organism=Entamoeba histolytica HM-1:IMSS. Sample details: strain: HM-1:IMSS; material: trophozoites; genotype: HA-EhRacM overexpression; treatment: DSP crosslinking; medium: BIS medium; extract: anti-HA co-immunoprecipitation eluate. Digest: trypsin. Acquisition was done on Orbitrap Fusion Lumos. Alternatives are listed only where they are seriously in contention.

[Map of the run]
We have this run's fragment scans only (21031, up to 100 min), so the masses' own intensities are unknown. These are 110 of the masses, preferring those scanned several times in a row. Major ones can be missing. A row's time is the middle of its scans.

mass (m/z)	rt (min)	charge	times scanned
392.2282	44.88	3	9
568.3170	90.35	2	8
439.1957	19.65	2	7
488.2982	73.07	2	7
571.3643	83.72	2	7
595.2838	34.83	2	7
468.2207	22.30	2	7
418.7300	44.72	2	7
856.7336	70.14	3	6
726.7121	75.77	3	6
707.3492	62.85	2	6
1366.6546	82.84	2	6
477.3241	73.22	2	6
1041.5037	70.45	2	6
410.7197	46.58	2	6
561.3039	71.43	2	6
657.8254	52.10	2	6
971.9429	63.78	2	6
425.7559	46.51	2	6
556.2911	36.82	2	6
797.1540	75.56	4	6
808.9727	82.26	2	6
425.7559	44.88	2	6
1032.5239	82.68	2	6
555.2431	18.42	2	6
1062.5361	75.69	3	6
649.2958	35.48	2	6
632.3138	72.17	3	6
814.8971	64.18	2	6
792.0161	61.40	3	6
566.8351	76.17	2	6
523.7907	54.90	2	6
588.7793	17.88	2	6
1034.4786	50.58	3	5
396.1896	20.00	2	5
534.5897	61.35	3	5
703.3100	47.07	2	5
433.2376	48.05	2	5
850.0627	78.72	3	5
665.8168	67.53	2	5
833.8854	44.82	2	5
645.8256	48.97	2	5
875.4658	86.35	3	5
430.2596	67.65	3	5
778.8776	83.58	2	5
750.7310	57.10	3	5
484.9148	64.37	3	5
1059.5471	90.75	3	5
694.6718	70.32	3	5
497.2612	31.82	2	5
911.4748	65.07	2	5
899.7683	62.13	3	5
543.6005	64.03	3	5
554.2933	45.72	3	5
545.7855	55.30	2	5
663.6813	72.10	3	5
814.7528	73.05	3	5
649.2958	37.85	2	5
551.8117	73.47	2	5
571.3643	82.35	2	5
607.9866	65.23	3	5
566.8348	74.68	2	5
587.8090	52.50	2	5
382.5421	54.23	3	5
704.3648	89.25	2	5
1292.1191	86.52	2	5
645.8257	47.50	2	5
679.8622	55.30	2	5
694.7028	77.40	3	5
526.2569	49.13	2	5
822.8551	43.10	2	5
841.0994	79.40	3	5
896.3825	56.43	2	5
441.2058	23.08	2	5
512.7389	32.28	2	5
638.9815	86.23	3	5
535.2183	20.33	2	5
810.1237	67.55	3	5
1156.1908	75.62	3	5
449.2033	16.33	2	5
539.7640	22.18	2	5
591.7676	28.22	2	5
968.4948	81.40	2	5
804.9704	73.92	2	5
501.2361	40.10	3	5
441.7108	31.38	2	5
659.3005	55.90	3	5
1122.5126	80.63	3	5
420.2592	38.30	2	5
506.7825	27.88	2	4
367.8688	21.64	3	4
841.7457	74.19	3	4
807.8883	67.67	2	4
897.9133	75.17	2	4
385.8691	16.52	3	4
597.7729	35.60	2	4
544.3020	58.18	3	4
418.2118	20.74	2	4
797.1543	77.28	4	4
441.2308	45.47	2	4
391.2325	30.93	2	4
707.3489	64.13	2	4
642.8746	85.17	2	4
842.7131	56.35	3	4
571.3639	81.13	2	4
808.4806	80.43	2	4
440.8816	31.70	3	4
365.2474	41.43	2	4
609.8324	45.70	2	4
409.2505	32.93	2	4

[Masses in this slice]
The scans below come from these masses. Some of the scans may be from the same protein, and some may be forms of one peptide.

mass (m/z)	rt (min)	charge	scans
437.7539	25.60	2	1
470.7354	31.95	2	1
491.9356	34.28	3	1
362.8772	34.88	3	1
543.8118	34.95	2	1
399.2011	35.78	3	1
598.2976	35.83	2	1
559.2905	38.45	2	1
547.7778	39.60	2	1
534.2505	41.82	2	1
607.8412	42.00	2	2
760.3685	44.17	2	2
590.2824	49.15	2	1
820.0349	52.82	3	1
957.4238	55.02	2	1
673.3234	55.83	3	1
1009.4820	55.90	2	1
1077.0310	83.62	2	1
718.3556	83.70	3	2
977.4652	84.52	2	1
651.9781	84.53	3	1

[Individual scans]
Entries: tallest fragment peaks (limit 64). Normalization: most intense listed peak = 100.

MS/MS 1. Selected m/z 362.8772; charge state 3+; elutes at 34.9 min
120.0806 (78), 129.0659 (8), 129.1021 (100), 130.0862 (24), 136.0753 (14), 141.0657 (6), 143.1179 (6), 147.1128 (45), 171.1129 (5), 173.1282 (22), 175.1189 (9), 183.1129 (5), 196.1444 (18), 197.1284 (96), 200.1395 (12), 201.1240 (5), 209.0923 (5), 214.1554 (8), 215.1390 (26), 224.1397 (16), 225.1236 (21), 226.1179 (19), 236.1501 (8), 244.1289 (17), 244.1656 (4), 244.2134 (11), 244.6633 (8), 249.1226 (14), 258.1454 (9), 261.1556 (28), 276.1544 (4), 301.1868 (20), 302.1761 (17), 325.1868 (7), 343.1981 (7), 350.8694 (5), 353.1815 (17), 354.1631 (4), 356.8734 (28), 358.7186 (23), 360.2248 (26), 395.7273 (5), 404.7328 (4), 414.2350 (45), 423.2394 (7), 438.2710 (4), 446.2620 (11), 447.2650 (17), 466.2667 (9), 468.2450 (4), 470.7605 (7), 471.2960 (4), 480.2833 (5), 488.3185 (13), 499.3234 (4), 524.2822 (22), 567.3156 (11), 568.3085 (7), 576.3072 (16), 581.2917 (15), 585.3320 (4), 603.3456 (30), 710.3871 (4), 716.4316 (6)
Assignments:
mz,ion
147.1128,y1 +K
261.1556,y2 +N
360.2248,y3 +V
488.3185,y4 +K
244.6633,y4++
603.3456,y5 +D
302.1761,y5++
716.4316,y6 +L
358.7186,y6++
423.2394,y7++ +E
470.7605,b8++
129.1021,y1-H2O
130.0862,y1-NH3
244.1289,y2-NH3
471.2960,y4-NH3
236.1501,y4-NH3++
585.3320,y5-H2O
414.2350,y7-H2O++
224.1397,b2-H2O
225.1236,b2-NH3
353.1815,b3-H2O
354.1631,b3-NH3
466.2667,b4-H2O
581.2917,b5-H2O
404.7328,b7-H2O++
214.1554,a2
343.1981,a3
356.8734,parent-H2O+++
Peptide matches:
  QLELDKVNK - confident
Source protein: Myosin heavy chain (EHI_110180, C4LU72)

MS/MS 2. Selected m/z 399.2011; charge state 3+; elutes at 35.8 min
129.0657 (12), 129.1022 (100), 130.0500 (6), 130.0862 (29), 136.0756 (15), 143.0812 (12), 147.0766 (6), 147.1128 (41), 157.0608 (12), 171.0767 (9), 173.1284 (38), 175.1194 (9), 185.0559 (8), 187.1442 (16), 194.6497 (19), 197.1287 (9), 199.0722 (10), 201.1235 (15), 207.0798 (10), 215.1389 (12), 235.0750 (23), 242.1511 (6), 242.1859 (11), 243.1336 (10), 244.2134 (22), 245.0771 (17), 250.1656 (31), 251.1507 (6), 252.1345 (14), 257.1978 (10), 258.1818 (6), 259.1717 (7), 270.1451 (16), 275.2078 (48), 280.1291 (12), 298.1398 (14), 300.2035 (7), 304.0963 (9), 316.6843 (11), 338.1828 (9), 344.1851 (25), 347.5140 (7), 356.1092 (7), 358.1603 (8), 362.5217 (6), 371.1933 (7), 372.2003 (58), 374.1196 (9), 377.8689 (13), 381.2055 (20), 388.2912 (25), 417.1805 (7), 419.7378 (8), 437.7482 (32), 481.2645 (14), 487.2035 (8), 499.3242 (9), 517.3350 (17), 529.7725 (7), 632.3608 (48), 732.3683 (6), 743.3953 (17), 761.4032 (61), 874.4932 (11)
Assignments:
mz,ion
147.1128,y1 +K
275.2078,y2 +K
388.2912,y3 +I
194.6497,y3++
517.3350,y4 +E
259.1717,y4++
632.3608,y5 +D
316.6843,y5++
761.4032,y6 +E
381.2055,y6++
874.4932,y7 +L
437.7482,y7++
481.2645,y8++ +S
235.0750,b2 +M[Oxidation]S
129.1022,y1-H2O
130.0862,y1-NH3
257.1978,y2-H2O
258.1818,y2-NH3
499.3242,y4-H2O
250.1656,y4-H2O++
743.3953,y6-H2O
372.2003,y6-H2O++
171.0767,b2-CH4SO
304.0963,b3-H2O
371.1933,b4-CH4SO
417.1805,b4-H2O
207.0798,a2
377.8689,parent-CH4SO+++
173.1284,int. SL-CO
201.1235,int. SL
215.1389,int. LE-CO
242.1859,int. IK
243.1336,int. LE
245.0771,int. ED
356.1092,int. EDE-H2O
358.1603,int. LED
374.1196,int. EDE
487.2035,int. LEDE
Peptide matches:
  M[Oxidation]SSLEDEIKK - confident
Source protein: Myosin heavy chain (EHI_110180, C4LU72)

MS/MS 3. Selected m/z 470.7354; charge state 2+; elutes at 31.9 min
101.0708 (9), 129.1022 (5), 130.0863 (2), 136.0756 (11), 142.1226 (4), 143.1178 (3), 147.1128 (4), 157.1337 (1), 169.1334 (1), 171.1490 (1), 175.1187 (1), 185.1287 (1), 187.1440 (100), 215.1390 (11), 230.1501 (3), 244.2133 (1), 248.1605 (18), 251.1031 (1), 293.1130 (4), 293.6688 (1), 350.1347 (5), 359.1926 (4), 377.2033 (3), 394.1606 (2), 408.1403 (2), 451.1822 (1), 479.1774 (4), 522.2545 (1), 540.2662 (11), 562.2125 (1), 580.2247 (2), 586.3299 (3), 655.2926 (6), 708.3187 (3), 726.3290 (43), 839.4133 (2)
Assignments:
mz,ion
147.1128,y1 +K
248.1605,y2 +T
377.2033,y3 +E
540.2662,y4 +Y
655.2926,y5 +D
726.3290,y6 +A
839.4133,y7 +I
215.1390,b2 +TI
129.1022,y1-H2O
130.0863,y1-NH3
230.1501,y2-H2O
359.1926,y3-H2O
522.2545,y4-H2O
708.3187,y6-H2O
187.1440,a2
157.1337,int. IA-CO
185.1287,int. IA
293.1130,int. YE
350.1347,int. ADY
394.1606,int. YET
408.1403,int. DYE
479.1774,int. ADYE
136.0756,imm Y
Peptide matches:
  TIADYETK - confident
Source protein: Myosin heavy chain (EHI_110180, C4LU72)

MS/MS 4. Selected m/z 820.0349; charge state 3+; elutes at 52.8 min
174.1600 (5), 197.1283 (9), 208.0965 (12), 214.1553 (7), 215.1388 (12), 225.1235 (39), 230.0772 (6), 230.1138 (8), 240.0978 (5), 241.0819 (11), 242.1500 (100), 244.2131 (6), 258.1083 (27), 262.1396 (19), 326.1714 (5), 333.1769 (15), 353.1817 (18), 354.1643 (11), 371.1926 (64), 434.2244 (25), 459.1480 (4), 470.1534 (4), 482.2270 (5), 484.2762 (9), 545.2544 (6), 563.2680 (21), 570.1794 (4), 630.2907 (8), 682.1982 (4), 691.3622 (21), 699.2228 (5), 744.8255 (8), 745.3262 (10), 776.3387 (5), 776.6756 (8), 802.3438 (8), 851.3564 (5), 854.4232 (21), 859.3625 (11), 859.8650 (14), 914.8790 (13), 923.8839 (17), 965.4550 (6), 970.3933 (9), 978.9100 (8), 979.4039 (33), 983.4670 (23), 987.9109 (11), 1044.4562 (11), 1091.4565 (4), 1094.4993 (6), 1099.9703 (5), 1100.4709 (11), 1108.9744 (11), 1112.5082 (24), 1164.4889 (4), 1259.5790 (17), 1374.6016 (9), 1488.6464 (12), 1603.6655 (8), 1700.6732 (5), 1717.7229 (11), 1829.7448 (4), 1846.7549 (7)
Assignments:
mz,ion
262.1396,y2 +DK
333.1769,y3 +A
434.2244,y4 +T
563.2680,y5 +E
691.3622,y6 +K
854.4232,y7 +Y
983.4670,y8 +E
1112.5082,y9 +E
1259.5790,y10 +F
630.2907,y10++
1374.6016,y11 +D
1488.6464,y12 +N
744.8255,y12++
1603.6655,y13 +D
802.3438,y13++
1717.7229,y14 +N
859.3625,y14++
1846.7549,y15 +E
923.8839,y15++
987.9109,y16++ +Q
1044.4562,y17++ +L
1108.9744,y18++ +E
242.1500,b2 +LQ
371.1926,b3 +E
484.2762,b4 +L
545.2544,y5-H2O
965.4550,y8-H2O
1094.4993,y9-H2O
1829.7448,y15-NH3
914.8790,y15-H2O++
978.9100,y16-H2O++
979.4039,y16-NH3++
1099.9703,y18-H2O++
1100.4709,y18-NH3++
1164.4889,y19-NH3++
225.1235,b2-NH3
353.1817,b3-H2O
354.1643,b3-NH3
214.1553,a2
230.0772,int. ND
230.1138,int. QE-CO
240.0978,int. QE-H2O
258.1083,int. QE
459.1480,int. NDND
745.3262,y12++ iso1
859.8650,y14++ iso1
Peptide matches:
  LQELQENDNDFEEYKETADK - confident
Source protein: Myosin heavy chain (EHI_110180, C4LU72)

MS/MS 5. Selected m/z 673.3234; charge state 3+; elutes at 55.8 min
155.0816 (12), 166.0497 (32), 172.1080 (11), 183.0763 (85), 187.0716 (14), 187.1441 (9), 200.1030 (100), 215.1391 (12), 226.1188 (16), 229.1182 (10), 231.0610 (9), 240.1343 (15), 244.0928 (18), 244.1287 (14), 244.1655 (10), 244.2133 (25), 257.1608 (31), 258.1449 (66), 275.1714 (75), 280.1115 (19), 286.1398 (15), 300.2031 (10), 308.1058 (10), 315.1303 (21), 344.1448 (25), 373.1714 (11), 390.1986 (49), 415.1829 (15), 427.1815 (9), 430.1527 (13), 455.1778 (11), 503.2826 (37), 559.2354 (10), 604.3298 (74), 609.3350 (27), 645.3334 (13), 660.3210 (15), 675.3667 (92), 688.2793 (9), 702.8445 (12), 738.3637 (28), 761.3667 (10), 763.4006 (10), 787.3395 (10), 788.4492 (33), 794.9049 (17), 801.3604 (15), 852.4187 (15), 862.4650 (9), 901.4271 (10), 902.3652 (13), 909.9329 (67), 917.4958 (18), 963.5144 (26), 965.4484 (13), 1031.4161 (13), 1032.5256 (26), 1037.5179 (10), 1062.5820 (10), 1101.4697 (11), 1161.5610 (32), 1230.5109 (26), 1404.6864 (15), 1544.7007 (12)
Assignments:
mz,ion
275.1714,y2 +QK
390.1986,y3 +D
503.2826,y4 +L
604.3298,y5 +T
675.3667,y6 +A
788.4492,y7 +L
917.4958,y8 +E
1032.5256,y9 +D
1161.5610,y10 +E
645.3334,y11++ +K
1404.6864,y12 +D
702.8445,y12++
738.3637,y13++ +A
794.9049,y14++ +L
852.4187,y15++ +D
909.9329,y16++ +D
200.1030,b2 +AQ
315.1303,b3 +D
430.1527,b4 +D
1101.4697,b10
1230.5109,b11 +E
257.1608,y2-H2O
258.1449,y2-NH3
373.1714,y3-NH3
901.4271,y16-NH3++
965.4484,y17-NH3++
183.0763,b2-NH3
172.1080,a2
187.0716,int. AD
187.1441,int. TL-CO
215.1391,int. TL
229.1182,int. DL
231.0610,int. DD
244.0928,int. QD
244.1287,int. DK
344.1448,int. DDL
415.1829,int. DDLA
Peptide matches:
  AQDDLADKEDELATLDQK - confident
Source protein: Myosin heavy chain (EHI_110180, C4LU72)

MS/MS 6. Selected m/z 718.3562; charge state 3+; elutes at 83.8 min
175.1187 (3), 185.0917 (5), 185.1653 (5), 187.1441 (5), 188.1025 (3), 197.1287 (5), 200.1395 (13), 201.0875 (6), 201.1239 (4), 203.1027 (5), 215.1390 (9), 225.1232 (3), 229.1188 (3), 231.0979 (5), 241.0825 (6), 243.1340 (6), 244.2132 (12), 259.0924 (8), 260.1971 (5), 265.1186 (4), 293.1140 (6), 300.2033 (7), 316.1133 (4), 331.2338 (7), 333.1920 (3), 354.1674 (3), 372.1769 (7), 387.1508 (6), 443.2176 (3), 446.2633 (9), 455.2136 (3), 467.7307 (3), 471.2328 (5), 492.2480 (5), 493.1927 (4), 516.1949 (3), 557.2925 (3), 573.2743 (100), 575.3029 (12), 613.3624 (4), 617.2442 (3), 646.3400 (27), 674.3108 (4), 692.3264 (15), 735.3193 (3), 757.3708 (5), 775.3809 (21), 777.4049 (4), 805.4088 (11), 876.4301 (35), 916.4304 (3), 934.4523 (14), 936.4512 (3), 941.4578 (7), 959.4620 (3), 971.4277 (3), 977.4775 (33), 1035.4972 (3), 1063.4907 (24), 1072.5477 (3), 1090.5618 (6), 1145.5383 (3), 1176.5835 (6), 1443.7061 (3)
Assignments:
mz,ion
260.1971,y2 +LK
331.2338,y3 +A
446.2633,y4 +D
575.3029,y5 +E
646.3400,y6 +A
775.3809,y7 +E
876.4301,y8 +T
977.4775,y9 +T
1090.5618,y10 +L
200.1395,b2 +AK
492.2480,b4 +YE
692.3264,b6 +AE
805.4088,b7 +I
934.4523,b8 +E
467.7307,b8++
1063.4907,b9 +E
1176.5835,b10 +L
557.2925,y5-H2O
757.3708,y7-H2O
959.4620,y9-H2O
1072.5477,y10-H2O
674.3108,b6-H2O
1035.4972,a9
185.0917,int. TT-H2O
187.1441,int. LT-CO
197.1287,int. LT-H2O
201.0875,int. EA
203.1027,int. TT
215.1390,int. LT
225.1232,int. EI-H2O
231.0979,int. TE
241.0825,int. EE-H2O
243.1340,int. EI
259.0924,int. EE
265.1186,int. YE-CO
293.1140,int. YE
316.1133,int. AED
354.1674,int. EIE-H2O
372.1769,int. EIE
387.1508,int. AEDA
493.1927,int. YEAE
Peptide matches:
  AKYEAEIEELTTEAEDALK - confident
Source protein: Myosin heavy chain (EHI_110180, C4LU72)

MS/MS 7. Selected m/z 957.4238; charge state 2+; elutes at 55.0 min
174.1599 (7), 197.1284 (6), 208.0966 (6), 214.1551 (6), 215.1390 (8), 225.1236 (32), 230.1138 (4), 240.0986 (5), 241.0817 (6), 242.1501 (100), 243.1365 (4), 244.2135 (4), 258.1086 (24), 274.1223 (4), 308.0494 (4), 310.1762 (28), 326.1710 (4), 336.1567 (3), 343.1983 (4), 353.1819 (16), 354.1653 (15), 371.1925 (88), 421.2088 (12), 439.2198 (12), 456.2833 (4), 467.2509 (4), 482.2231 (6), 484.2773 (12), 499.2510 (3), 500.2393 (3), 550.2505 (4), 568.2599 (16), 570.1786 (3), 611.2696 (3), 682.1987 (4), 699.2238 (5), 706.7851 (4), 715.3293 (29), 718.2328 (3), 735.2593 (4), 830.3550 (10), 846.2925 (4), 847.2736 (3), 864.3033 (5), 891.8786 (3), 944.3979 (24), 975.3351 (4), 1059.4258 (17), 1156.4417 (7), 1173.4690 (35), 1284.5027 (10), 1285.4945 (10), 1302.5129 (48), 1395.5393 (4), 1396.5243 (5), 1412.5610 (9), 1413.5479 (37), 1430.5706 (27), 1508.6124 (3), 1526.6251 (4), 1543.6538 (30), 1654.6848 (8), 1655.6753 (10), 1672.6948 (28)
Compared with scan 4, this peptide measures about 544.25 Da lighter. Recurring here: scan 4's b2, b3 and b4. Moved by the same mass: that scan's y7 to 310.1762 (y2 here), y8 to 439.2198 (y3 here), y9 to 568.2599 (y4 here), y10 to 715.3293 (y5 here), y11 to 830.3550 (y6 here).
Assignments:
mz,ion
310.1762,y2 +YK
439.2198,y3 +E
568.2599,y4 +E
715.3293,y5 +F
830.3550,y6 +D
944.3979,y7 +N
1059.4258,y8 +D
1173.4690,y9 +N
1302.5129,y10 +E
1430.5706,y11 +Q
1543.6538,y12 +L
1672.6948,y13 +E
242.1501,b2 +LQ
371.1925,b3 +E
484.2773,b4 +L
421.2088,y3-H2O
550.2505,y4-H2O
1156.4417,y9-NH3
1284.5027,y10-H2O
1285.4945,y10-NH3
1412.5610,y11-H2O
1413.5479,y11-NH3
706.7851,y11-H2O++
1526.6251,y12-NH3
1654.6848,y13-H2O
1655.6753,y13-NH3
891.8786,y14-H2O++
225.1236,b2-NH3
353.1819,b3-H2O
354.1653,b3-NH3
467.2509,b4-NH3
214.1551,a2
343.1983,a3
456.2833,a4
230.1138,int. QE-CO
240.0986,int. QE-H2O
258.1086,int. QE
499.2510,int. QELQ
Peptide matches:
  LQELQENDNDFEEYK - confident
Source protein: Myosin heavy chain (EHI_110180, C4LU72)

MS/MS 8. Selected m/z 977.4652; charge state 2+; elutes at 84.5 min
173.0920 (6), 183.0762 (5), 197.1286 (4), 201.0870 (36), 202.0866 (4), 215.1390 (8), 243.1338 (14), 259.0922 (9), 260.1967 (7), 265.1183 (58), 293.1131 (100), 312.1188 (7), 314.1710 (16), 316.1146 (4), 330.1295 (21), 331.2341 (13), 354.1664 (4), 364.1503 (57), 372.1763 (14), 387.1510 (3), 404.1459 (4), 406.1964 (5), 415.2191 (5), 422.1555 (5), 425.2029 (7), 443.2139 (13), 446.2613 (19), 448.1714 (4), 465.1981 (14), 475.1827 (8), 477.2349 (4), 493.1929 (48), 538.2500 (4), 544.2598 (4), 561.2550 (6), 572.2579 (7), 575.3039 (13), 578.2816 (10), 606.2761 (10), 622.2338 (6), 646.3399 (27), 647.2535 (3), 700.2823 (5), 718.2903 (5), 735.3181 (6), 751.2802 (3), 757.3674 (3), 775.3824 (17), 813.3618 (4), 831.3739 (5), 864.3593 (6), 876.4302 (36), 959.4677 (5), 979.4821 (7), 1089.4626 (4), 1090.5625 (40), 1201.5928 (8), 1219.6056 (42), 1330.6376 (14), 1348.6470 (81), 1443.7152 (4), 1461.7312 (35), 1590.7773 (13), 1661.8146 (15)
Compared with scan 6, the neutral mass is about 199.13 Da lighter. The peaks in common include that scan's y2, y3, y4, y5, y6, y7, y8 and y10. Moved by the same mass: that scan's b4 to 293.1131 (b2 here), b6 to 493.1929 (b4 here), b7 to 606.2761 (b5 here), b8 to 735.3181 (b6 here), b9 to 864.3593 (b7 here).
Assignments:
mz,ion
260.1967,y2 +LK
331.2341,y3 +A
446.2613,y4 +D
575.3039,y5 +E
646.3399,y6 +A
775.3824,y7 +E
876.4302,y8 +T
1090.5625,y10 +LT
1219.6056,y11 +E
1348.6470,y12 +E
1461.7312,y13 +I
1590.7773,y14 +E
1661.8146,y15 +A
293.1131,b2 +YE
364.1503,b3 +A
493.1929,b4 +E
606.2761,b5 +I
735.3181,b6 +E
864.3593,b7 +E
757.3674,y7-H2O
959.4677,y9-H2O
1201.5928,y11-H2O
1330.6376,y12-H2O
1443.7152,y13-H2O
475.1827,b4-H2O
265.1183,a2
465.1981,a4
578.2816,a5
173.0920,int. EA-CO
183.0762,int. EA-H2O
197.1286,int. LT-H2O
201.0870,int. EA
215.1390,int. LT
243.1338,int. EI
259.0922,int. EE
312.1188,int. EAE-H2O
314.1710,int. AEI
316.1146,int. AED
330.1295,int. EAE
354.1664,int. EIE-H2O
372.1763,int. EIE
387.1510,int. AEDA
443.2139,int. EAEI
Peptide matches:
  YEAEIEELTTEAEDALK - confident
Source protein: Myosin heavy chain (EHI_110180, C4LU72)

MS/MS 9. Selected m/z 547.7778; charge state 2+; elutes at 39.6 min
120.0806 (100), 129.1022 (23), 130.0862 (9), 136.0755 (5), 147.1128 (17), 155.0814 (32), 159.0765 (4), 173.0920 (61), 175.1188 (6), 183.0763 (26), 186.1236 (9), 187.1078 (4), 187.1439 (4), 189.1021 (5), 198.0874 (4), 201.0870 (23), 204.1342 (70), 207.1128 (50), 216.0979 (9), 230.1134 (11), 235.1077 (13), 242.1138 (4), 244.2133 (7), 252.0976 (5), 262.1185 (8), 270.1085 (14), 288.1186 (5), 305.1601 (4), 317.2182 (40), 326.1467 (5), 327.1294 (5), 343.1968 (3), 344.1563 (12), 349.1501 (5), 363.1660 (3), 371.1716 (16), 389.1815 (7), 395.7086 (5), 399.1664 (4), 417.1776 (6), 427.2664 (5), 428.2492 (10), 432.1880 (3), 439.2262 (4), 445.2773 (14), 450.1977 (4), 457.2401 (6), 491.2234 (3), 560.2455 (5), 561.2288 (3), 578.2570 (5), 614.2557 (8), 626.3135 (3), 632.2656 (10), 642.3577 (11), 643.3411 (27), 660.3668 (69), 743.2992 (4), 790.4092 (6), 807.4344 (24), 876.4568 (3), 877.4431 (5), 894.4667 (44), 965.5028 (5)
Assignments:
mz,ion
147.1128,y1 +K
204.1342,y2 +G
317.2182,y3 +I
445.2773,y4 +Q
660.3668,y6 +NT
807.4344,y7 +F
894.4667,y8 +S
965.5028,y9 +A
201.0870,b2 +EA
288.1186,b3 +S
129.1022,y1-H2O
130.0862,y1-NH3
186.1236,y2-H2O
187.1078,y2-NH3
427.2664,y4-H2O
428.2492,y4-NH3
642.3577,y6-H2O
643.3411,y6-NH3
790.4092,y7-NH3
395.7086,y7-NH3++
876.4568,y8-H2O
877.4431,y8-NH3
439.2262,y8-NH3++
183.0763,b2-H2O
270.1085,b3-H2O
417.1776,b4-H2O
632.2656,b6-H2O
173.0920,a2
159.0765,int. AS
198.0874,int. NT-H2O
207.1128,int. SF-CO
216.0979,int. NT
230.1134,int. TQ
235.1077,int. SF
262.1185,int. FN
326.1467,int. NTQ-H2O
343.1968,int. TQI
344.1563,int. NTQ
349.1501,int. SFN
363.1660,int. FNT
450.1977,int. SFNT
457.2401,int. NTQI
491.2234,int. FNTQ
120.0806,imm F
Peptide matches:
  EASFNTQIGK - confident
Source protein: Myosin heavy chain (EHI_110180, C4LU72)

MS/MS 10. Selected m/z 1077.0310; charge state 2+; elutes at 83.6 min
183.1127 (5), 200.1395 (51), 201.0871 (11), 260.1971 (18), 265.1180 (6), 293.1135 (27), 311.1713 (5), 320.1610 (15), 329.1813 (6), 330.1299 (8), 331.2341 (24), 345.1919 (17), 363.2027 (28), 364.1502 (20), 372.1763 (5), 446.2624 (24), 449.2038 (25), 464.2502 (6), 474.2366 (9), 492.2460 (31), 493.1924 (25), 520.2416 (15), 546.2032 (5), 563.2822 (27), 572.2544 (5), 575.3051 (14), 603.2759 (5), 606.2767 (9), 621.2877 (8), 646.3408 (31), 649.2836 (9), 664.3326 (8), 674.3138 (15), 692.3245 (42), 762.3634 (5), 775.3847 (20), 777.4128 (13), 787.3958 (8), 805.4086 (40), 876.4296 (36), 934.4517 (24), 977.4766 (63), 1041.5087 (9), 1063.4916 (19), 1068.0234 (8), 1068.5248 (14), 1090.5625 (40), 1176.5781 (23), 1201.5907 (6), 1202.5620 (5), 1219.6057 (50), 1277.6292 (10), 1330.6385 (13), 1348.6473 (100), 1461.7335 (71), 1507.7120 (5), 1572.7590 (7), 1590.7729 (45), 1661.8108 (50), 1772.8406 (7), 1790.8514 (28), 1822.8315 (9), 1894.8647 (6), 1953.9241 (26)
Same neutral mass as scan 6, at another charge and at about the same time. Recurring here: that scan's y3, y4, y5, y6, y7, y8, y9 and y10.
Assignments:
mz,ion
260.1971,y2 +LK
331.2341,y3 +A
446.2624,y4 +D
575.3051,y5 +E
646.3408,y6 +A
775.3847,y7 +E
876.4296,y8 +T
977.4766,y9 +T
1090.5625,y10 +L
1219.6057,y11 +E
1348.6473,y12 +E
1461.7335,y13 +I
1590.7729,y14 +E
1661.8108,y15 +A
1790.8514,y16 +E
1953.9241,y17 +Y
1041.5087,y18++ +K
200.1395,b2 +AK
363.2027,b3 +Y
492.2460,b4 +E
563.2822,b5 +A
692.3245,b6 +E
805.4086,b7 +I
934.4517,b8 +E
1063.4916,b9 +E
1176.5781,b10 +L
1277.6292,b11 +T
1507.7120,b13 +TE
1822.8315,b16 +AED
1201.5907,y11-H2O
1330.6385,y12-H2O
1572.7590,y14-H2O
1772.8406,y16-H2O
183.1127,b2-NH3
345.1919,b3-H2O
474.2366,b4-H2O
674.3138,b6-H2O
787.3958,b7-H2O
464.2502,a4
664.3326,a6
777.4128,a7
1068.0234,parent-H2O++
1068.5248,parent-NH3++
201.0871,int. EA
265.1180,int. YE-CO
293.1135,int. YE
330.1299,int. EAE
364.1502,int. YEA
372.1763,int. EIE
493.1924,int. YEAE
Peptide matches:
  AKYEAEIEELTTEAEDALK - confident
Source protein: Myosin heavy chain (EHI_110180, C4LU72)

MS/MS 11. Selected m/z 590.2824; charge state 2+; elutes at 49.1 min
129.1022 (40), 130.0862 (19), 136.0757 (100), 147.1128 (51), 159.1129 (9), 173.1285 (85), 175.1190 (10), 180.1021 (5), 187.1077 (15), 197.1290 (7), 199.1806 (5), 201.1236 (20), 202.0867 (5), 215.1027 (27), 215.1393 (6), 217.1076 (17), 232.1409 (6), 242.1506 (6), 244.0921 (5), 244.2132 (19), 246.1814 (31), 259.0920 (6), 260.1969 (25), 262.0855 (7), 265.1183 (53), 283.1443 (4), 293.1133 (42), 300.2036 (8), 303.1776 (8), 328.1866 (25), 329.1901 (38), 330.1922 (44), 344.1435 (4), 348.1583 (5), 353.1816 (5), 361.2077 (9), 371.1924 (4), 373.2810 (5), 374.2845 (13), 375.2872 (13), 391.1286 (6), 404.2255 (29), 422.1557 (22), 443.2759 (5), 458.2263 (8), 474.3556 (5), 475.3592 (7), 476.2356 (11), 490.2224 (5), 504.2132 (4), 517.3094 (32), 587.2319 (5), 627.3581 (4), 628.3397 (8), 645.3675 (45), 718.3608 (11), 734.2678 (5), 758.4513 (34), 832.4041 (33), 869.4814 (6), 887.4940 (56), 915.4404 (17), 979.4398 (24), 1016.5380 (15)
Assignments:
mz,ion
147.1128,y1 +K
246.1814,y2 +V
361.2077,y3 +D
476.2356,y4 +D
718.3608,y6 +EL
832.4041,y7 +N
979.4398,y8 +M[Oxidation]
490.2224,y8++
201.1236,b2 +SL
348.1583,b3 +M[Oxidation]
129.1022,y1-H2O
130.0862,y1-NH3
458.2263,y4-H2O
915.4404,y8-CH4SO
173.1285,a2
344.1435,int. LDD
391.1286,int. M[Oxidation]NE
504.2132,int. LM[Oxidation]NE
Peptide matches:
  SLM[Oxidation]NELDDVK - confident
Source protein: Myosin heavy chain (EHI_110180, C4LU72)

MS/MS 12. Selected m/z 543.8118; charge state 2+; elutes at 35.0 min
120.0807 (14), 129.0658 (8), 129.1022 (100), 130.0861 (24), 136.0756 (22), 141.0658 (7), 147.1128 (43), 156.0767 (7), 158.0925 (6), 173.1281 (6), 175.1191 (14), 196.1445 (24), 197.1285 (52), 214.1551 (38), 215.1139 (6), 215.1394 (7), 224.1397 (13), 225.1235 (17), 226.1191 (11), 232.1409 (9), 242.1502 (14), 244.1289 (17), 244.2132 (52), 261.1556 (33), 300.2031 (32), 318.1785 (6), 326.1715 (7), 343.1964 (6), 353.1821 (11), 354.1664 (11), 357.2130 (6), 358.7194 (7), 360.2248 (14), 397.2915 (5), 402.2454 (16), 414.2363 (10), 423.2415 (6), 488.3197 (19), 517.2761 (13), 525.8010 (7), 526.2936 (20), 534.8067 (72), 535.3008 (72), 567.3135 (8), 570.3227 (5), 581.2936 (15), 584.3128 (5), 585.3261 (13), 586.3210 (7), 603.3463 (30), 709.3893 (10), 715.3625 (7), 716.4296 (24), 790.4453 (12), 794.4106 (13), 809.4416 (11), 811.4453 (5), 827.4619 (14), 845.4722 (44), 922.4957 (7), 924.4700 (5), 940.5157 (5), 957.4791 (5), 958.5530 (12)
The same neutral mass as scan 1, at another charge and at about the same time. The peaks in common include scan 1's y1, y2, y3, y4, y5, y6, y6++ and y7++.
Assignments:
mz,ion
147.1128,y1 +K
261.1556,y2 +N
360.2248,y3 +V
488.3197,y4 +K
603.3463,y5 +D
716.4296,y6 +L
358.7194,y6++
845.4722,y7 +E
423.2415,y7++
958.5530,y8 +L
242.1502,b2 +QL
940.5157,b8
129.1022,y1-H2O
130.0861,y1-NH3
244.1289,y2-NH3
586.3210,y5-NH3
827.4619,y7-H2O
414.2363,y7-H2O++
224.1397,b2-H2O
225.1235,b2-NH3
353.1821,b3-H2O
354.1664,b3-NH3
581.2936,b5-H2O
709.3893,b6-H2O
809.4416,b7-NH3
922.4957,b8-H2O
214.1551,a2
343.1964,a3
534.8067,parent-H2O++
535.3008,parent-NH3++
357.2130,int. LDK
Peptide matches:
  QLELDKVNK - confident
Source protein: Myosin heavy chain (EHI_110180, C4LU72)

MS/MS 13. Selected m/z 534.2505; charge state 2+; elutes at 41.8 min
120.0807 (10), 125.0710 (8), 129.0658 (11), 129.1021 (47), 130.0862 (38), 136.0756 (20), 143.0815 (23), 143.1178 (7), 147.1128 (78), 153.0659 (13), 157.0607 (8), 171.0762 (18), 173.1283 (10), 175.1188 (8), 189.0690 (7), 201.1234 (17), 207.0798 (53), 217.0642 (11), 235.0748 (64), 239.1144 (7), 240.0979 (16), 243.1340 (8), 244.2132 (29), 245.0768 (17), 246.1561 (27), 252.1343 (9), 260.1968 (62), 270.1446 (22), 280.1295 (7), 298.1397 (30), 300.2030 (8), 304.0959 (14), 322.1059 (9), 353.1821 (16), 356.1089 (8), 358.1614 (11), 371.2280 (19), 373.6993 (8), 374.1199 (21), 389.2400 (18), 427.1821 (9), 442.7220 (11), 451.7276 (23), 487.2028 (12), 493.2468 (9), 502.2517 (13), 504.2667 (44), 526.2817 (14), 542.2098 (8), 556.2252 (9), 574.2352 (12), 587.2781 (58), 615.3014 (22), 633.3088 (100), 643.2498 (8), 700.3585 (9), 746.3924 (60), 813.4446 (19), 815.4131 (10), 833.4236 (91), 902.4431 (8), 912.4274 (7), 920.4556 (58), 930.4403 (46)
Against scan 2, the neutral mass is about 128.10 Da lighter. The peaks in common include that scan's b2 and y1. Moved by the same mass: that scan's y3 to 260.1968 (y2 here), y4 to 389.2400 (y3 here), y5 to 504.2667 (y4 here), y6 to 633.3088 (y5 here), y7 to 746.3924 (y6 here).
Assignments:
mz,ion
147.1128,y1 +K
260.1968,y2 +I
389.2400,y3 +E
504.2667,y4 +D
633.3088,y5 +E
746.3924,y6 +L
373.6993,y6++
833.4236,y7 +S
920.4556,y8 +S
235.0748,b2 +M[Oxidation]S
322.1059,b3 +S
129.1021,y1-H2O
130.0862,y1-NH3
371.2280,y3-H2O
615.3014,y5-H2O
815.4131,y7-H2O
902.4431,y8-H2O
451.7276,y8-H2O++
171.0762,b2-CH4SO
217.0642,b2-H2O
304.0959,b3-H2O
207.0798,a2
502.2517,parent-CH4SO++
173.1283,int. SL-CO
201.1234,int. SL
243.1340,int. LE
245.0768,int. ED
356.1089,int. EDE-H2O
358.1614,int. LED
374.1199,int. EDE
487.2028,int. LEDE
Peptide matches:
  M[Oxidation]SSLEDEIK - confident
Source protein: Myosin heavy chain (EHI_110180, C4LU72)

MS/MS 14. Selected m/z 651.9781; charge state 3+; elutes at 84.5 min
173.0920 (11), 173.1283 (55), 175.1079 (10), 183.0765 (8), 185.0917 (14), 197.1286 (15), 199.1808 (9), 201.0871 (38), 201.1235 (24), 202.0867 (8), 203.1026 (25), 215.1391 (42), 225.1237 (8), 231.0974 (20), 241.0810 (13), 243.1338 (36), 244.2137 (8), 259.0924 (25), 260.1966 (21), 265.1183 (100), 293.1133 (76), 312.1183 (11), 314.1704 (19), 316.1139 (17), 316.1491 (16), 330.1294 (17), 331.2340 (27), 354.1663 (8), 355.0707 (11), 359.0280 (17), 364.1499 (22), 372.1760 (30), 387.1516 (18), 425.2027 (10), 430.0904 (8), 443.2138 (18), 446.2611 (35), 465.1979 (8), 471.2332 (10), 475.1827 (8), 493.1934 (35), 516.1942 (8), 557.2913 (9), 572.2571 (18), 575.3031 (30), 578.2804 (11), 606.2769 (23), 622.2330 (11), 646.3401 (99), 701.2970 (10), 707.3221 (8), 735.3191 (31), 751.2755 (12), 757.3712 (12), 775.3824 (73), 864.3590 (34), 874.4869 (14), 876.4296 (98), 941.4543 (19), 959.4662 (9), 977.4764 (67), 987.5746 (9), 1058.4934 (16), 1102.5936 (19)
Same neutral mass as scan 8, in a different charge state and at about the same time. The peaks in common include scan 8's b7, y2, y3, y4, y5, y6, y7 and y8.
Assignments:
mz,ion
260.1966,y2 +LK
331.2340,y3 +A
446.2611,y4 +D
575.3031,y5 +E
646.3401,y6 +A
775.3824,y7 +E
876.4296,y8 +T
977.4764,y9 +T
293.1133,b2 +YE
364.1499,b3 +A
493.1934,b4 +E
606.2769,b5 +I
735.3191,b6 +E
864.3590,b7 +E
557.2913,y5-H2O
757.3712,y7-H2O
959.4662,y9-H2O
475.1827,b4-H2O
265.1183,a2
465.1979,a4
578.2804,a5
707.3221,a6
173.0920,int. EA-CO
175.1079,int. TT-CO
183.0765,int. EA-H2O
185.0917,int. TT-H2O
197.1286,int. LT-H2O
201.0871,int. EA
203.1026,int. TT
215.1391,int. LT
225.1237,int. EI-H2O
231.0974,int. TE
241.0810,int. EE-H2O
243.1338,int. EI
259.0924,int. EE
312.1183,int. EAE-H2O
314.1704,int. AEI
316.1139,int. AED
330.1294,int. EAE
354.1663,int. EIE-H2O
372.1760,int. EIE
387.1516,int. AEDA
443.2138,int. EAEI
Peptide matches:
  YEAEIEELTTEAEDALK - confident
Source protein: Myosin heavy chain (EHI_110180, C4LU72)

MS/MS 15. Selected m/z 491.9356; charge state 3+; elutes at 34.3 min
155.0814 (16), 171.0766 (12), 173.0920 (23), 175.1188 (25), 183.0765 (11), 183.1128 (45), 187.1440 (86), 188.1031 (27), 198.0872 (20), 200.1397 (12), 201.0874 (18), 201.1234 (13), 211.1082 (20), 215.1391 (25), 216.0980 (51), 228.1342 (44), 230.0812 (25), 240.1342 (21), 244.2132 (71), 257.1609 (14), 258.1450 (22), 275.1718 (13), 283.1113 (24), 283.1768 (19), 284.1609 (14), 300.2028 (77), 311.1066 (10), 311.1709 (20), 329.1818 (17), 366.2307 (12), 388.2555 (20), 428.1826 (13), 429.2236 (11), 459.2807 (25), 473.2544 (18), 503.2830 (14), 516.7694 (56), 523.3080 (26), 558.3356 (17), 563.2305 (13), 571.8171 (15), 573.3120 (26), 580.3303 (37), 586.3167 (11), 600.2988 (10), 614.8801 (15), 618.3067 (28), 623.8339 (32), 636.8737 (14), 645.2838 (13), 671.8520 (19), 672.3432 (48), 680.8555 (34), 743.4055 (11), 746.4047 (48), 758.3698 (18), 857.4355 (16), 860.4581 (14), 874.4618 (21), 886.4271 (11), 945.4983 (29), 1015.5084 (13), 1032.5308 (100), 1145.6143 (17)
Assignments:
mz,ion
275.1718,y2 +QK
388.2555,y3 +L
503.2830,y4 +D
618.3067,y5 +D
746.4047,y6 +K
874.4618,y7 +Q
945.4983,y8 +A
473.2544,y8++
1032.5308,y9 +S
516.7694,y9++
1145.6143,y10 +L
573.3120,y10++
623.8339,y11++ +T
680.8555,y12++ +N
228.1342,b2 +IN
329.1818,b3 +T
257.1609,y2-H2O
258.1450,y2-NH3
600.2988,y5-H2O
857.4355,y7-NH3
429.2236,y7-NH3++
1015.5084,y9-NH3
671.8520,y12-H2O++
672.3432,y12-NH3++
211.1082,b2-NH3
311.1709,b3-H2O
200.1397,a2
183.1128,int. LS-H2O
187.1440,int. TL-CO
188.1031,int. NT-CO
198.0872,int. NT-H2O
201.1234,int. LS
215.1391,int. TL
216.0980,int. NT
Peptide matches:
  INTLSAQKDDLQK - confident
Source protein: Myosin heavy chain (EHI_110180, C4LU72)

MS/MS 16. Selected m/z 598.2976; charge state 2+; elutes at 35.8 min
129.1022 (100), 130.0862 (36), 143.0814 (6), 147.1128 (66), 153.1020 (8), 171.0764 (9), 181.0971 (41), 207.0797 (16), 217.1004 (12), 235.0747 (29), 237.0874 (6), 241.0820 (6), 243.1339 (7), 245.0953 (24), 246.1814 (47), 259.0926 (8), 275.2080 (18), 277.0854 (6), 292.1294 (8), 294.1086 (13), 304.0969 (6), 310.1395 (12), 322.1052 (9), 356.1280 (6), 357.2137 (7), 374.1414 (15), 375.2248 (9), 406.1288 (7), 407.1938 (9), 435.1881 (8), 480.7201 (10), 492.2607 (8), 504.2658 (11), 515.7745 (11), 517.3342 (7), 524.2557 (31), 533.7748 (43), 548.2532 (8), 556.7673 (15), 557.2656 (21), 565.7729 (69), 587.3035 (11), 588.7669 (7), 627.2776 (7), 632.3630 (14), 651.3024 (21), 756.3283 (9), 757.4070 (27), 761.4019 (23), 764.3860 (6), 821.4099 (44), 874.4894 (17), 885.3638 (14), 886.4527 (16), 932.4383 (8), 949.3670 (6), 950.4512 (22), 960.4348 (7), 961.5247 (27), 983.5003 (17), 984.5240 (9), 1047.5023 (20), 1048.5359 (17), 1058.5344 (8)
Same neutral mass as scan 2, in a different charge state and at about the same time. The peaks in common include scan 2's b2, y1, y2, y4, y5, y6 and y7.
Assignments:
mz,ion
147.1128,y1 +K
275.2080,y2 +K
517.3342,y4 +EI
632.3630,y5 +D
761.4019,y6 +E
874.4894,y7 +L
961.5247,y8 +S
1048.5359,y9 +S
235.0747,b2 +M[Oxidation]S
322.1052,b3 +S
435.1881,b4 +L
129.1022,y1-H2O
130.0862,y1-NH3
515.7745,y9-H2O++
171.0764,b2-CH4SO
304.0969,b3-H2O
207.0797,a2
294.1086,a3
407.1938,a4
Peptide matches:
  M[Oxidation]SSLEDEIKK - confident
Source protein: Myosin heavy chain (EHI_110180, C4LU72)
Likely co-fragmented peptide: M[Oxidation]PEGLM[Oxidation]EEVK (2+), giving b2 245.0953, y2 246.1814, y3 375.2248, y4 504.2658, y5 651.3024, y6 764.3860, y7 821.4099, b8 949.3670, y8 950.4512, y9 1047.5023

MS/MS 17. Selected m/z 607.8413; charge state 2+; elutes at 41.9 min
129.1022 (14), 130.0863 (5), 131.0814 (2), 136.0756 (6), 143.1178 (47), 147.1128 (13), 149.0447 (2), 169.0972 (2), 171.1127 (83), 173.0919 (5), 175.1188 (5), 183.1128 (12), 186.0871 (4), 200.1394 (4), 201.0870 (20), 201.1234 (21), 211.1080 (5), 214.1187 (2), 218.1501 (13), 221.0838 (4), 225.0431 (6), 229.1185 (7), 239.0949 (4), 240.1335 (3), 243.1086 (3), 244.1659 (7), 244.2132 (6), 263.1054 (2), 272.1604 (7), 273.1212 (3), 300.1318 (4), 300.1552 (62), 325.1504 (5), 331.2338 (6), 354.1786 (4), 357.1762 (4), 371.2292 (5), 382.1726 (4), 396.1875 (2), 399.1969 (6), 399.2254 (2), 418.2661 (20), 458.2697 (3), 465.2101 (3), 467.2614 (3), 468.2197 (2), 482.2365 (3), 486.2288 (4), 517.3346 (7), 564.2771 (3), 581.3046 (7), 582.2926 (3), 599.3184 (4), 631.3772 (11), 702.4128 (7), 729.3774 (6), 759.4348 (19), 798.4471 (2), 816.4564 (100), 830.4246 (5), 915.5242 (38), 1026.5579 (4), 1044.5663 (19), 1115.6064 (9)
Assignments:
mz,ion
147.1128,y1 +K
218.1501,y2 +A
331.2338,y3 +I
418.2661,y4 +S
517.3346,y5 +V
631.3772,y6 +N
702.4128,y7 +A
759.4348,y8 +G
816.4564,y9 +G
915.5242,y10 +V
458.2697,y10++
1044.5663,y11 +E
1115.6064,y12 +A
171.1127,b2 +VA
300.1552,b3 +E
399.2254,b4 +V
129.1022,y1-H2O
130.0863,y1-NH3
200.1394,y2-H2O
201.1234,y2-NH3
798.4471,y9-H2O
1026.5579,y11-H2O
143.1178,a2
272.1604,a3
371.2292,a4
173.0919,int. AE-CO
186.0871,int. AN
201.0870,int. AE
211.1080,int. EV-H2O
214.1187,int. NV
229.1185,int. EV
243.1086,int. GAN
300.1318,int. GGAN
357.1762,int. AEVG
Peptide matches:
  VAEVGGANVSIAK - confident
Source protein: Myosin heavy chain (EHI_110180, C4LU72)

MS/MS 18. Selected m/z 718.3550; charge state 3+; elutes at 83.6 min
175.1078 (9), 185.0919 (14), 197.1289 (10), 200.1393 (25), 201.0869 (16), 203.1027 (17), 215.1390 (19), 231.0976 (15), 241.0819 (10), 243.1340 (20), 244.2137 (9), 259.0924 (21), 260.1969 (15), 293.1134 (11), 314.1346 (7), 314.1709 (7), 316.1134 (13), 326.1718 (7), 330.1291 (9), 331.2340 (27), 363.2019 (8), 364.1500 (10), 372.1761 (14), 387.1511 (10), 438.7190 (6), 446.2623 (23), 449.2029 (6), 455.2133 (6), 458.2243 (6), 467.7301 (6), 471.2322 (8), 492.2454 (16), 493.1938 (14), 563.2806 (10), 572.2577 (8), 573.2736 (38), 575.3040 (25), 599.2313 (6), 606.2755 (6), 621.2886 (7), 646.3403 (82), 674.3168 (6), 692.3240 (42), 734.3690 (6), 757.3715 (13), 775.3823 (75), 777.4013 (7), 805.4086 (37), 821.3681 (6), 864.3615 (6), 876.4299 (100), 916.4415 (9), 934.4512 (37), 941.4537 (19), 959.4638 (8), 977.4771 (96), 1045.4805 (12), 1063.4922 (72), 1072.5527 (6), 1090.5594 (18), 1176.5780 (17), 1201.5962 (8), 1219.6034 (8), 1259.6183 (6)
The same precursor as scan 6 and at about the same time. The peaks in common include that scan's y3, y4, y5, y6, y7, y8, y9 and y10.
Assignments:
mz,ion
260.1969,y2 +LK
331.2340,y3 +A
446.2623,y4 +D
575.3040,y5 +E
646.3403,y6 +A
775.3823,y7 +E
876.4299,y8 +T
438.7190,y8++
977.4771,y9 +T
1090.5594,y10 +L
1219.6034,y11 +E
200.1393,b2 +AK
363.2019,b3 +Y
492.2454,b4 +E
563.2806,b5 +A
692.3240,b6 +E
805.4086,b7 +I
934.4512,b8 +E
467.7301,b8++
1063.4922,b9 +E
1176.5780,b10 +L
757.3715,y7-H2O
959.4638,y9-H2O
1072.5527,y10-H2O
1201.5962,y11-H2O
674.3168,b6-H2O
916.4415,b8-H2O
1045.4805,b9-H2O
1259.6183,b11-H2O
175.1078,int. TT-CO
185.0919,int. TT-H2O
197.1289,int. LT-H2O
201.0869,int. EA
203.1027,int. TT
215.1390,int. LT
231.0976,int. TE
241.0819,int. EE-H2O
243.1340,int. EI
259.0924,int. EE
293.1134,int. YE
314.1709,int. AEI
316.1134,int. AED
330.1291,int. EAE
364.1500,int. YEA
372.1761,int. EIE
387.1511,int. AEDA
493.1938,int. YEAE
Peptide matches:
  AKYEAEIEELTTEAEDALK - confident
Source protein: Myosin heavy chain (EHI_110180, C4LU72)

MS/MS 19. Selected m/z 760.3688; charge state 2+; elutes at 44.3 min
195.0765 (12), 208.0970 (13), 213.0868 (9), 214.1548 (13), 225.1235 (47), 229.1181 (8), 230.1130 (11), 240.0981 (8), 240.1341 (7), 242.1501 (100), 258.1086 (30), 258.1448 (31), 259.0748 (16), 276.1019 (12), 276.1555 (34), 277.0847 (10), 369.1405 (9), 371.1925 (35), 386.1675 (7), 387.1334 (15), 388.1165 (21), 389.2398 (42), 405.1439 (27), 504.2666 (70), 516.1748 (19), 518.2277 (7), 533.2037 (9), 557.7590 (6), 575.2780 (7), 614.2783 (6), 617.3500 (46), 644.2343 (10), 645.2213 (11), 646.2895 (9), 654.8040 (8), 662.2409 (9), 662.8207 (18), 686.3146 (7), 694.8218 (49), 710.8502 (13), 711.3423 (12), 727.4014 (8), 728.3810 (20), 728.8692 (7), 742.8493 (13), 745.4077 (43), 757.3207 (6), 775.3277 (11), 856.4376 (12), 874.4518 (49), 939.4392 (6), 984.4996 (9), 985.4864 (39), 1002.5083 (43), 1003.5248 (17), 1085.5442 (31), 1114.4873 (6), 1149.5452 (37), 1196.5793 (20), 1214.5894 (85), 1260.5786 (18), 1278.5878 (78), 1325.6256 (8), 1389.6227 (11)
Assignments:
mz,ion
276.1555,y2 +EK
389.2398,y3 +L
504.2666,y4 +D
617.3500,y5 +L
745.4077,y6 +Q
874.4518,y7 +E
1002.5083,y8 +Q
1149.5452,y9 +M[Oxidation]
575.2780,y9++
1278.5878,y10 +E
242.1501,b2 +IQ
371.1925,b3 +E
518.2277,b4 +M[Oxidation]
646.2895,b5 +Q
775.3277,b6 +E
258.1448,y2-H2O
727.4014,y6-H2O
728.3810,y6-NH3
856.4376,y7-H2O
984.4996,y8-H2O
985.4864,y8-NH3
1085.5442,y9-CH4SO
1214.5894,y10-CH4SO
1260.5786,y10-H2O
1389.6227,y11-NH3
694.8218,y11-H2O++
225.1235,b2-NH3
757.3207,b6-H2O
214.1548,a2
229.1181,int. LD
230.1130,int. QE-CO
240.0981,int. QE-H2O
258.1086,int. QE
259.0748,int. EM[Oxidation]-H2O
276.1019,int. M[Oxidation]Q
277.0847,int. EM[Oxidation]
386.1675,int. QEQ
387.1334,int. QEM[Oxidation]-H2O
405.1439,int. QEM[Oxidation]
533.2037,int. QEM[Oxidation]Q
Peptide matches:
  IQEM[Oxidation]QEQLDLEK - confident
Source protein: Myosin heavy chain (EHI_110180, C4LU72)

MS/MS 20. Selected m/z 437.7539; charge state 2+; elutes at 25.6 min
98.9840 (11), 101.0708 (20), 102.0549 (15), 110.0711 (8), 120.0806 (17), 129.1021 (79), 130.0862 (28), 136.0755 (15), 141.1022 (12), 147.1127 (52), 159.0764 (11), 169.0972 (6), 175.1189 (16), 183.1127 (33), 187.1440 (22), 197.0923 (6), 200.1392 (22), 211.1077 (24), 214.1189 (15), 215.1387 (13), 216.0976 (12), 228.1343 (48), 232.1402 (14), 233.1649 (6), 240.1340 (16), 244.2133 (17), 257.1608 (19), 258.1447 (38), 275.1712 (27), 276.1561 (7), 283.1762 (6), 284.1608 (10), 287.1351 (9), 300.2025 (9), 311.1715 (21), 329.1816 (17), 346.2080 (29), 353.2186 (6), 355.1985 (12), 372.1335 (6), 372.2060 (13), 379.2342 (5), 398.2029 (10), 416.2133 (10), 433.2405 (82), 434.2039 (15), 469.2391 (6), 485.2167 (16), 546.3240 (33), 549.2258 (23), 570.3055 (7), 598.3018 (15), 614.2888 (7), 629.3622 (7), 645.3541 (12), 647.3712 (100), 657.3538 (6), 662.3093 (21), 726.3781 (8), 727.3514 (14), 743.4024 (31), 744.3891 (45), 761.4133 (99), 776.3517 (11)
Relative to scan 15, this peptide measures about 599.29 Da lighter. Shared peaks include scan 15's b2, b3 and y2. Shifted by that mass: scan 15's y6 to 147.1127 (y1 here), y8 to 346.2080 (y3 here), y9 to 433.2405 (y4 here), y10 to 546.3240 (y5 here).
Assignments:
mz,ion
147.1127,y1 +K
275.1712,y2 +Q
346.2080,y3 +A
433.2405,y4 +S
546.3240,y5 +L
647.3712,y6 +T
761.4133,y7 +N
228.1343,b2 +IN
329.1816,b3 +T
129.1021,y1-H2O
130.0862,y1-NH3
257.1608,y2-H2O
258.1447,y2-NH3
416.2133,y4-NH3
629.3622,y6-H2O
743.4024,y7-H2O
744.3891,y7-NH3
372.2060,y7-H2O++
211.1077,b2-NH3
311.1715,b3-H2O
200.1392,a2
159.0764,int. SA
187.1440,int. TL-CO
215.1387,int. TL
216.0976,int. NT
287.1351,int. SAQ
101.0708,imm Q
Peptide matches:
  INTLSAQK - confident
Source protein: Myosin heavy chain (EHI_110180, C4LU72)

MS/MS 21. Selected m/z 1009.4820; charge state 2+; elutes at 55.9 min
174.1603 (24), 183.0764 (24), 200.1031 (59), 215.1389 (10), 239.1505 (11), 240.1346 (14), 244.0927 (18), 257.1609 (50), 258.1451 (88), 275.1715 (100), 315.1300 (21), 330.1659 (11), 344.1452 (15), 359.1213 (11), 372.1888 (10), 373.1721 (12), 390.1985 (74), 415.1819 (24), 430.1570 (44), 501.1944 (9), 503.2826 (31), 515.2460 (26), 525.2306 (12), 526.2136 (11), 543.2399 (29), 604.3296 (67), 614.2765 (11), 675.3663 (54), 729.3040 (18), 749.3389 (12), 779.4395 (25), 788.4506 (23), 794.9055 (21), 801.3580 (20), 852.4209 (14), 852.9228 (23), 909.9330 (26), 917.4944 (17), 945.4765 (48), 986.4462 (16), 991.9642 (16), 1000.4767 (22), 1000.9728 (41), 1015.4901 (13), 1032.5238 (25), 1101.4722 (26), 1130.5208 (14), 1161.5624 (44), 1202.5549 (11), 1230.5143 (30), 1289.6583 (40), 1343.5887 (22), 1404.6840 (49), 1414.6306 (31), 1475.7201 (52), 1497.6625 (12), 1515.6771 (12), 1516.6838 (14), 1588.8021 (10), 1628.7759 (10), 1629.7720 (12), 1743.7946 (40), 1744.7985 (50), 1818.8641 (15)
The same neutral mass as scan 5, at another charge and at about the same time. The peaks in common include scan 5's y7, y8, y9, y10, y12, y14++, y15++ and y16++.
Assignments:
mz,ion
275.1715,y2 +QK
390.1985,y3 +D
503.2826,y4 +L
604.3296,y5 +T
675.3663,y6 +A
788.4506,y7 +L
917.4944,y8 +E
1032.5238,y9 +D
1161.5624,y10 +E
1289.6583,y11 +K
1404.6840,y12 +D
1475.7201,y13 +A
1588.8021,y14 +L
794.9055,y14++
852.4209,y15++ +D
1818.8641,y16 +D
909.9330,y16++
200.1031,b2 +AQ
315.1300,b3 +D
430.1570,b4 +D
543.2399,b5 +L
614.2765,b6 +A
729.3040,b7 +D
986.4462,b9 +KE
1101.4722,b10 +D
1230.5143,b11 +E
1343.5887,b12 +L
1414.6306,b13 +A
1515.6771,b14 +T
1628.7759,b15 +L
1743.7946,b16 +D
257.1609,y2-H2O
258.1451,y2-NH3
372.1888,y3-H2O
373.1721,y3-NH3
1015.4901,y9-NH3
183.0764,b2-NH3
525.2306,b5-H2O
526.2136,b5-NH3
1497.6625,b14-H2O
749.3389,b14-H2O++
515.2460,a5
1000.4767,parent-H2O++
1000.9728,parent-NH3++
215.1389,int. TL
244.0927,int. QD
330.1659,int. TLD
344.1452,int. DDL
359.1213,int. QDD
415.1819,int. DDLA
852.9228,y15++ iso1
1516.6838,b14 iso1
1629.7720,b15 iso1
1744.7985,b16 iso1
Peptide matches:
  AQDDLADKEDELATLDQK - confident
Source protein: Myosin heavy chain (EHI_110180, C4LU72)

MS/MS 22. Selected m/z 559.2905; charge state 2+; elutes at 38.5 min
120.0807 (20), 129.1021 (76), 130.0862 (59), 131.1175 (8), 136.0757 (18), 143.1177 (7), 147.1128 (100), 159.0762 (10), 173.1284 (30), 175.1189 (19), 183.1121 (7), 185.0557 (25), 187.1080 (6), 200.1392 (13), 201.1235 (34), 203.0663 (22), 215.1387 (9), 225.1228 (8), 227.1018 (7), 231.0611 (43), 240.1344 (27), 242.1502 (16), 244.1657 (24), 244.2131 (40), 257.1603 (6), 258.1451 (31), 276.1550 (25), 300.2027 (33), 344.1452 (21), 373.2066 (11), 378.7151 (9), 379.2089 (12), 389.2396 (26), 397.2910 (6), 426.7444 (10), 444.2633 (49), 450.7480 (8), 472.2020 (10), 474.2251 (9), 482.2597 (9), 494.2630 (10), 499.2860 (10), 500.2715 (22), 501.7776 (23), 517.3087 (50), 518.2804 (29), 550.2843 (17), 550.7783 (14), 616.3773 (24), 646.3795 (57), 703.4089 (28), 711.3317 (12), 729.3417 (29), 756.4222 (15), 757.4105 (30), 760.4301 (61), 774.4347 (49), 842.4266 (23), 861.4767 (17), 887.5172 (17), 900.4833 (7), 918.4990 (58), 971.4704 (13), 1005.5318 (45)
Assignments:
mz,ion
147.1128,y1 +K
276.1550,y2 +E
389.2396,y3 +L
518.2804,y4 +E
646.3795,y5 +K
774.4347,y6 +Q
887.5172,y7 +L
444.2633,y7++
501.7776,y8++ +D
231.0611,b2 +DD
344.1452,b3 +L
472.2020,b4 +Q
729.3417,b6 +KE
842.4266,b7 +L
971.4704,b8 +E
129.1021,y1-H2O
130.0862,y1-NH3
258.1451,y2-H2O
500.2715,y4-H2O
756.4222,y6-H2O
757.4105,y6-NH3
378.7151,y6-H2O++
379.2089,y6-NH3++
711.3317,b6-H2O
203.0663,a2
550.2843,parent-H2O++
550.7783,parent-NH3++
242.1502,int. LQ
257.1603,int. QK
499.2860,int. LQKE
Peptide matches:
  DDLQKELEK - confident
Source protein: Myosin heavy chain (EHI_110180, C4LU72)
Likely co-fragmented peptide: LSGTGSVGATIR (2+), giving y1 175.1189, b2 201.1235, y5 517.3087, y6 616.3773, y7 703.4089, y8 760.4301, y9 861.4767, y10 918.4990, y11 1005.5318

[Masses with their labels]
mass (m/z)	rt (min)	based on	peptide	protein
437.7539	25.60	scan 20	INTLSAQK	Myosin heavy chain (C4LU72)
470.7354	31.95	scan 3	TIADYETK	Myosin heavy chain (C4LU72)
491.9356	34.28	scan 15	INTLSAQKDDLQK	Myosin heavy chain (C4LU72)
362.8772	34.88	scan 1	QLELDKVNK	Myosin heavy chain (C4LU72)
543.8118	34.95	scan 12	QLELDKVNK	Myosin heavy chain (C4LU72)
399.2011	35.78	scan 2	M[Oxidation]SSLEDEIKK	Myosin heavy chain (C4LU72)
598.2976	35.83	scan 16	M[Oxidation]SSLEDEIKK	Myosin heavy chain (C4LU72)
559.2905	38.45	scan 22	DDLQKELEK	Myosin heavy chain (C4LU72)
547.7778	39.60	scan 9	EASFNTQIGK	Myosin heavy chain (C4LU72)
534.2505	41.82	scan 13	M[Oxidation]SSLEDEIK	Myosin heavy chain (C4LU72)
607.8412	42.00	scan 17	VAEVGGANVSIAK	Myosin heavy chain (C4LU72)
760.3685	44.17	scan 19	IQEM[Oxidation]QEQLDLEK	Myosin heavy chain (C4LU72)
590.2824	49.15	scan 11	SLM[Oxidation]NELDDVK	Myosin heavy chain (C4LU72)
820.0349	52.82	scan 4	LQELQENDNDFEEYKETADK	Myosin heavy chain (C4LU72)
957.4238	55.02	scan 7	LQELQENDNDFEEYK	Myosin heavy chain (C4LU72)
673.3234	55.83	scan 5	AQDDLADKEDELATLDQK	Myosin heavy chain (C4LU72)
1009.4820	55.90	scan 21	AQDDLADKEDELATLDQK	Myosin heavy chain (C4LU72)
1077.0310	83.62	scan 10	AKYEAEIEELTTEAEDALK	Myosin heavy chain (C4LU72)
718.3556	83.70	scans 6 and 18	AKYEAEIEELTTEAEDALK	Myosin heavy chain (C4LU72)
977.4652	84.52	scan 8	YEAEIEELTTEAEDALK	Myosin heavy chain (C4LU72)
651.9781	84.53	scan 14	YEAEIEELTTEAEDALK	Myosin heavy chain (C4LU72)

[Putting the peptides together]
- Scans 1, 2, 3, 4, 5, 6, 7, 8, 9, 10, 11, 12, 13, 14, 15, 16, 17, 18, 19, 20, 21 and 22: 16 peptides of Myosin heavy chain (EHI_110180, C4LU72). These scans cover residues 1873-1882, 1888-1905, 1920-1931, 1948-1967, 1969-1985, 2011-2023, 2026-2044, 2066-2083, 2102-2111 and 2120-2128 of its 2151 residues.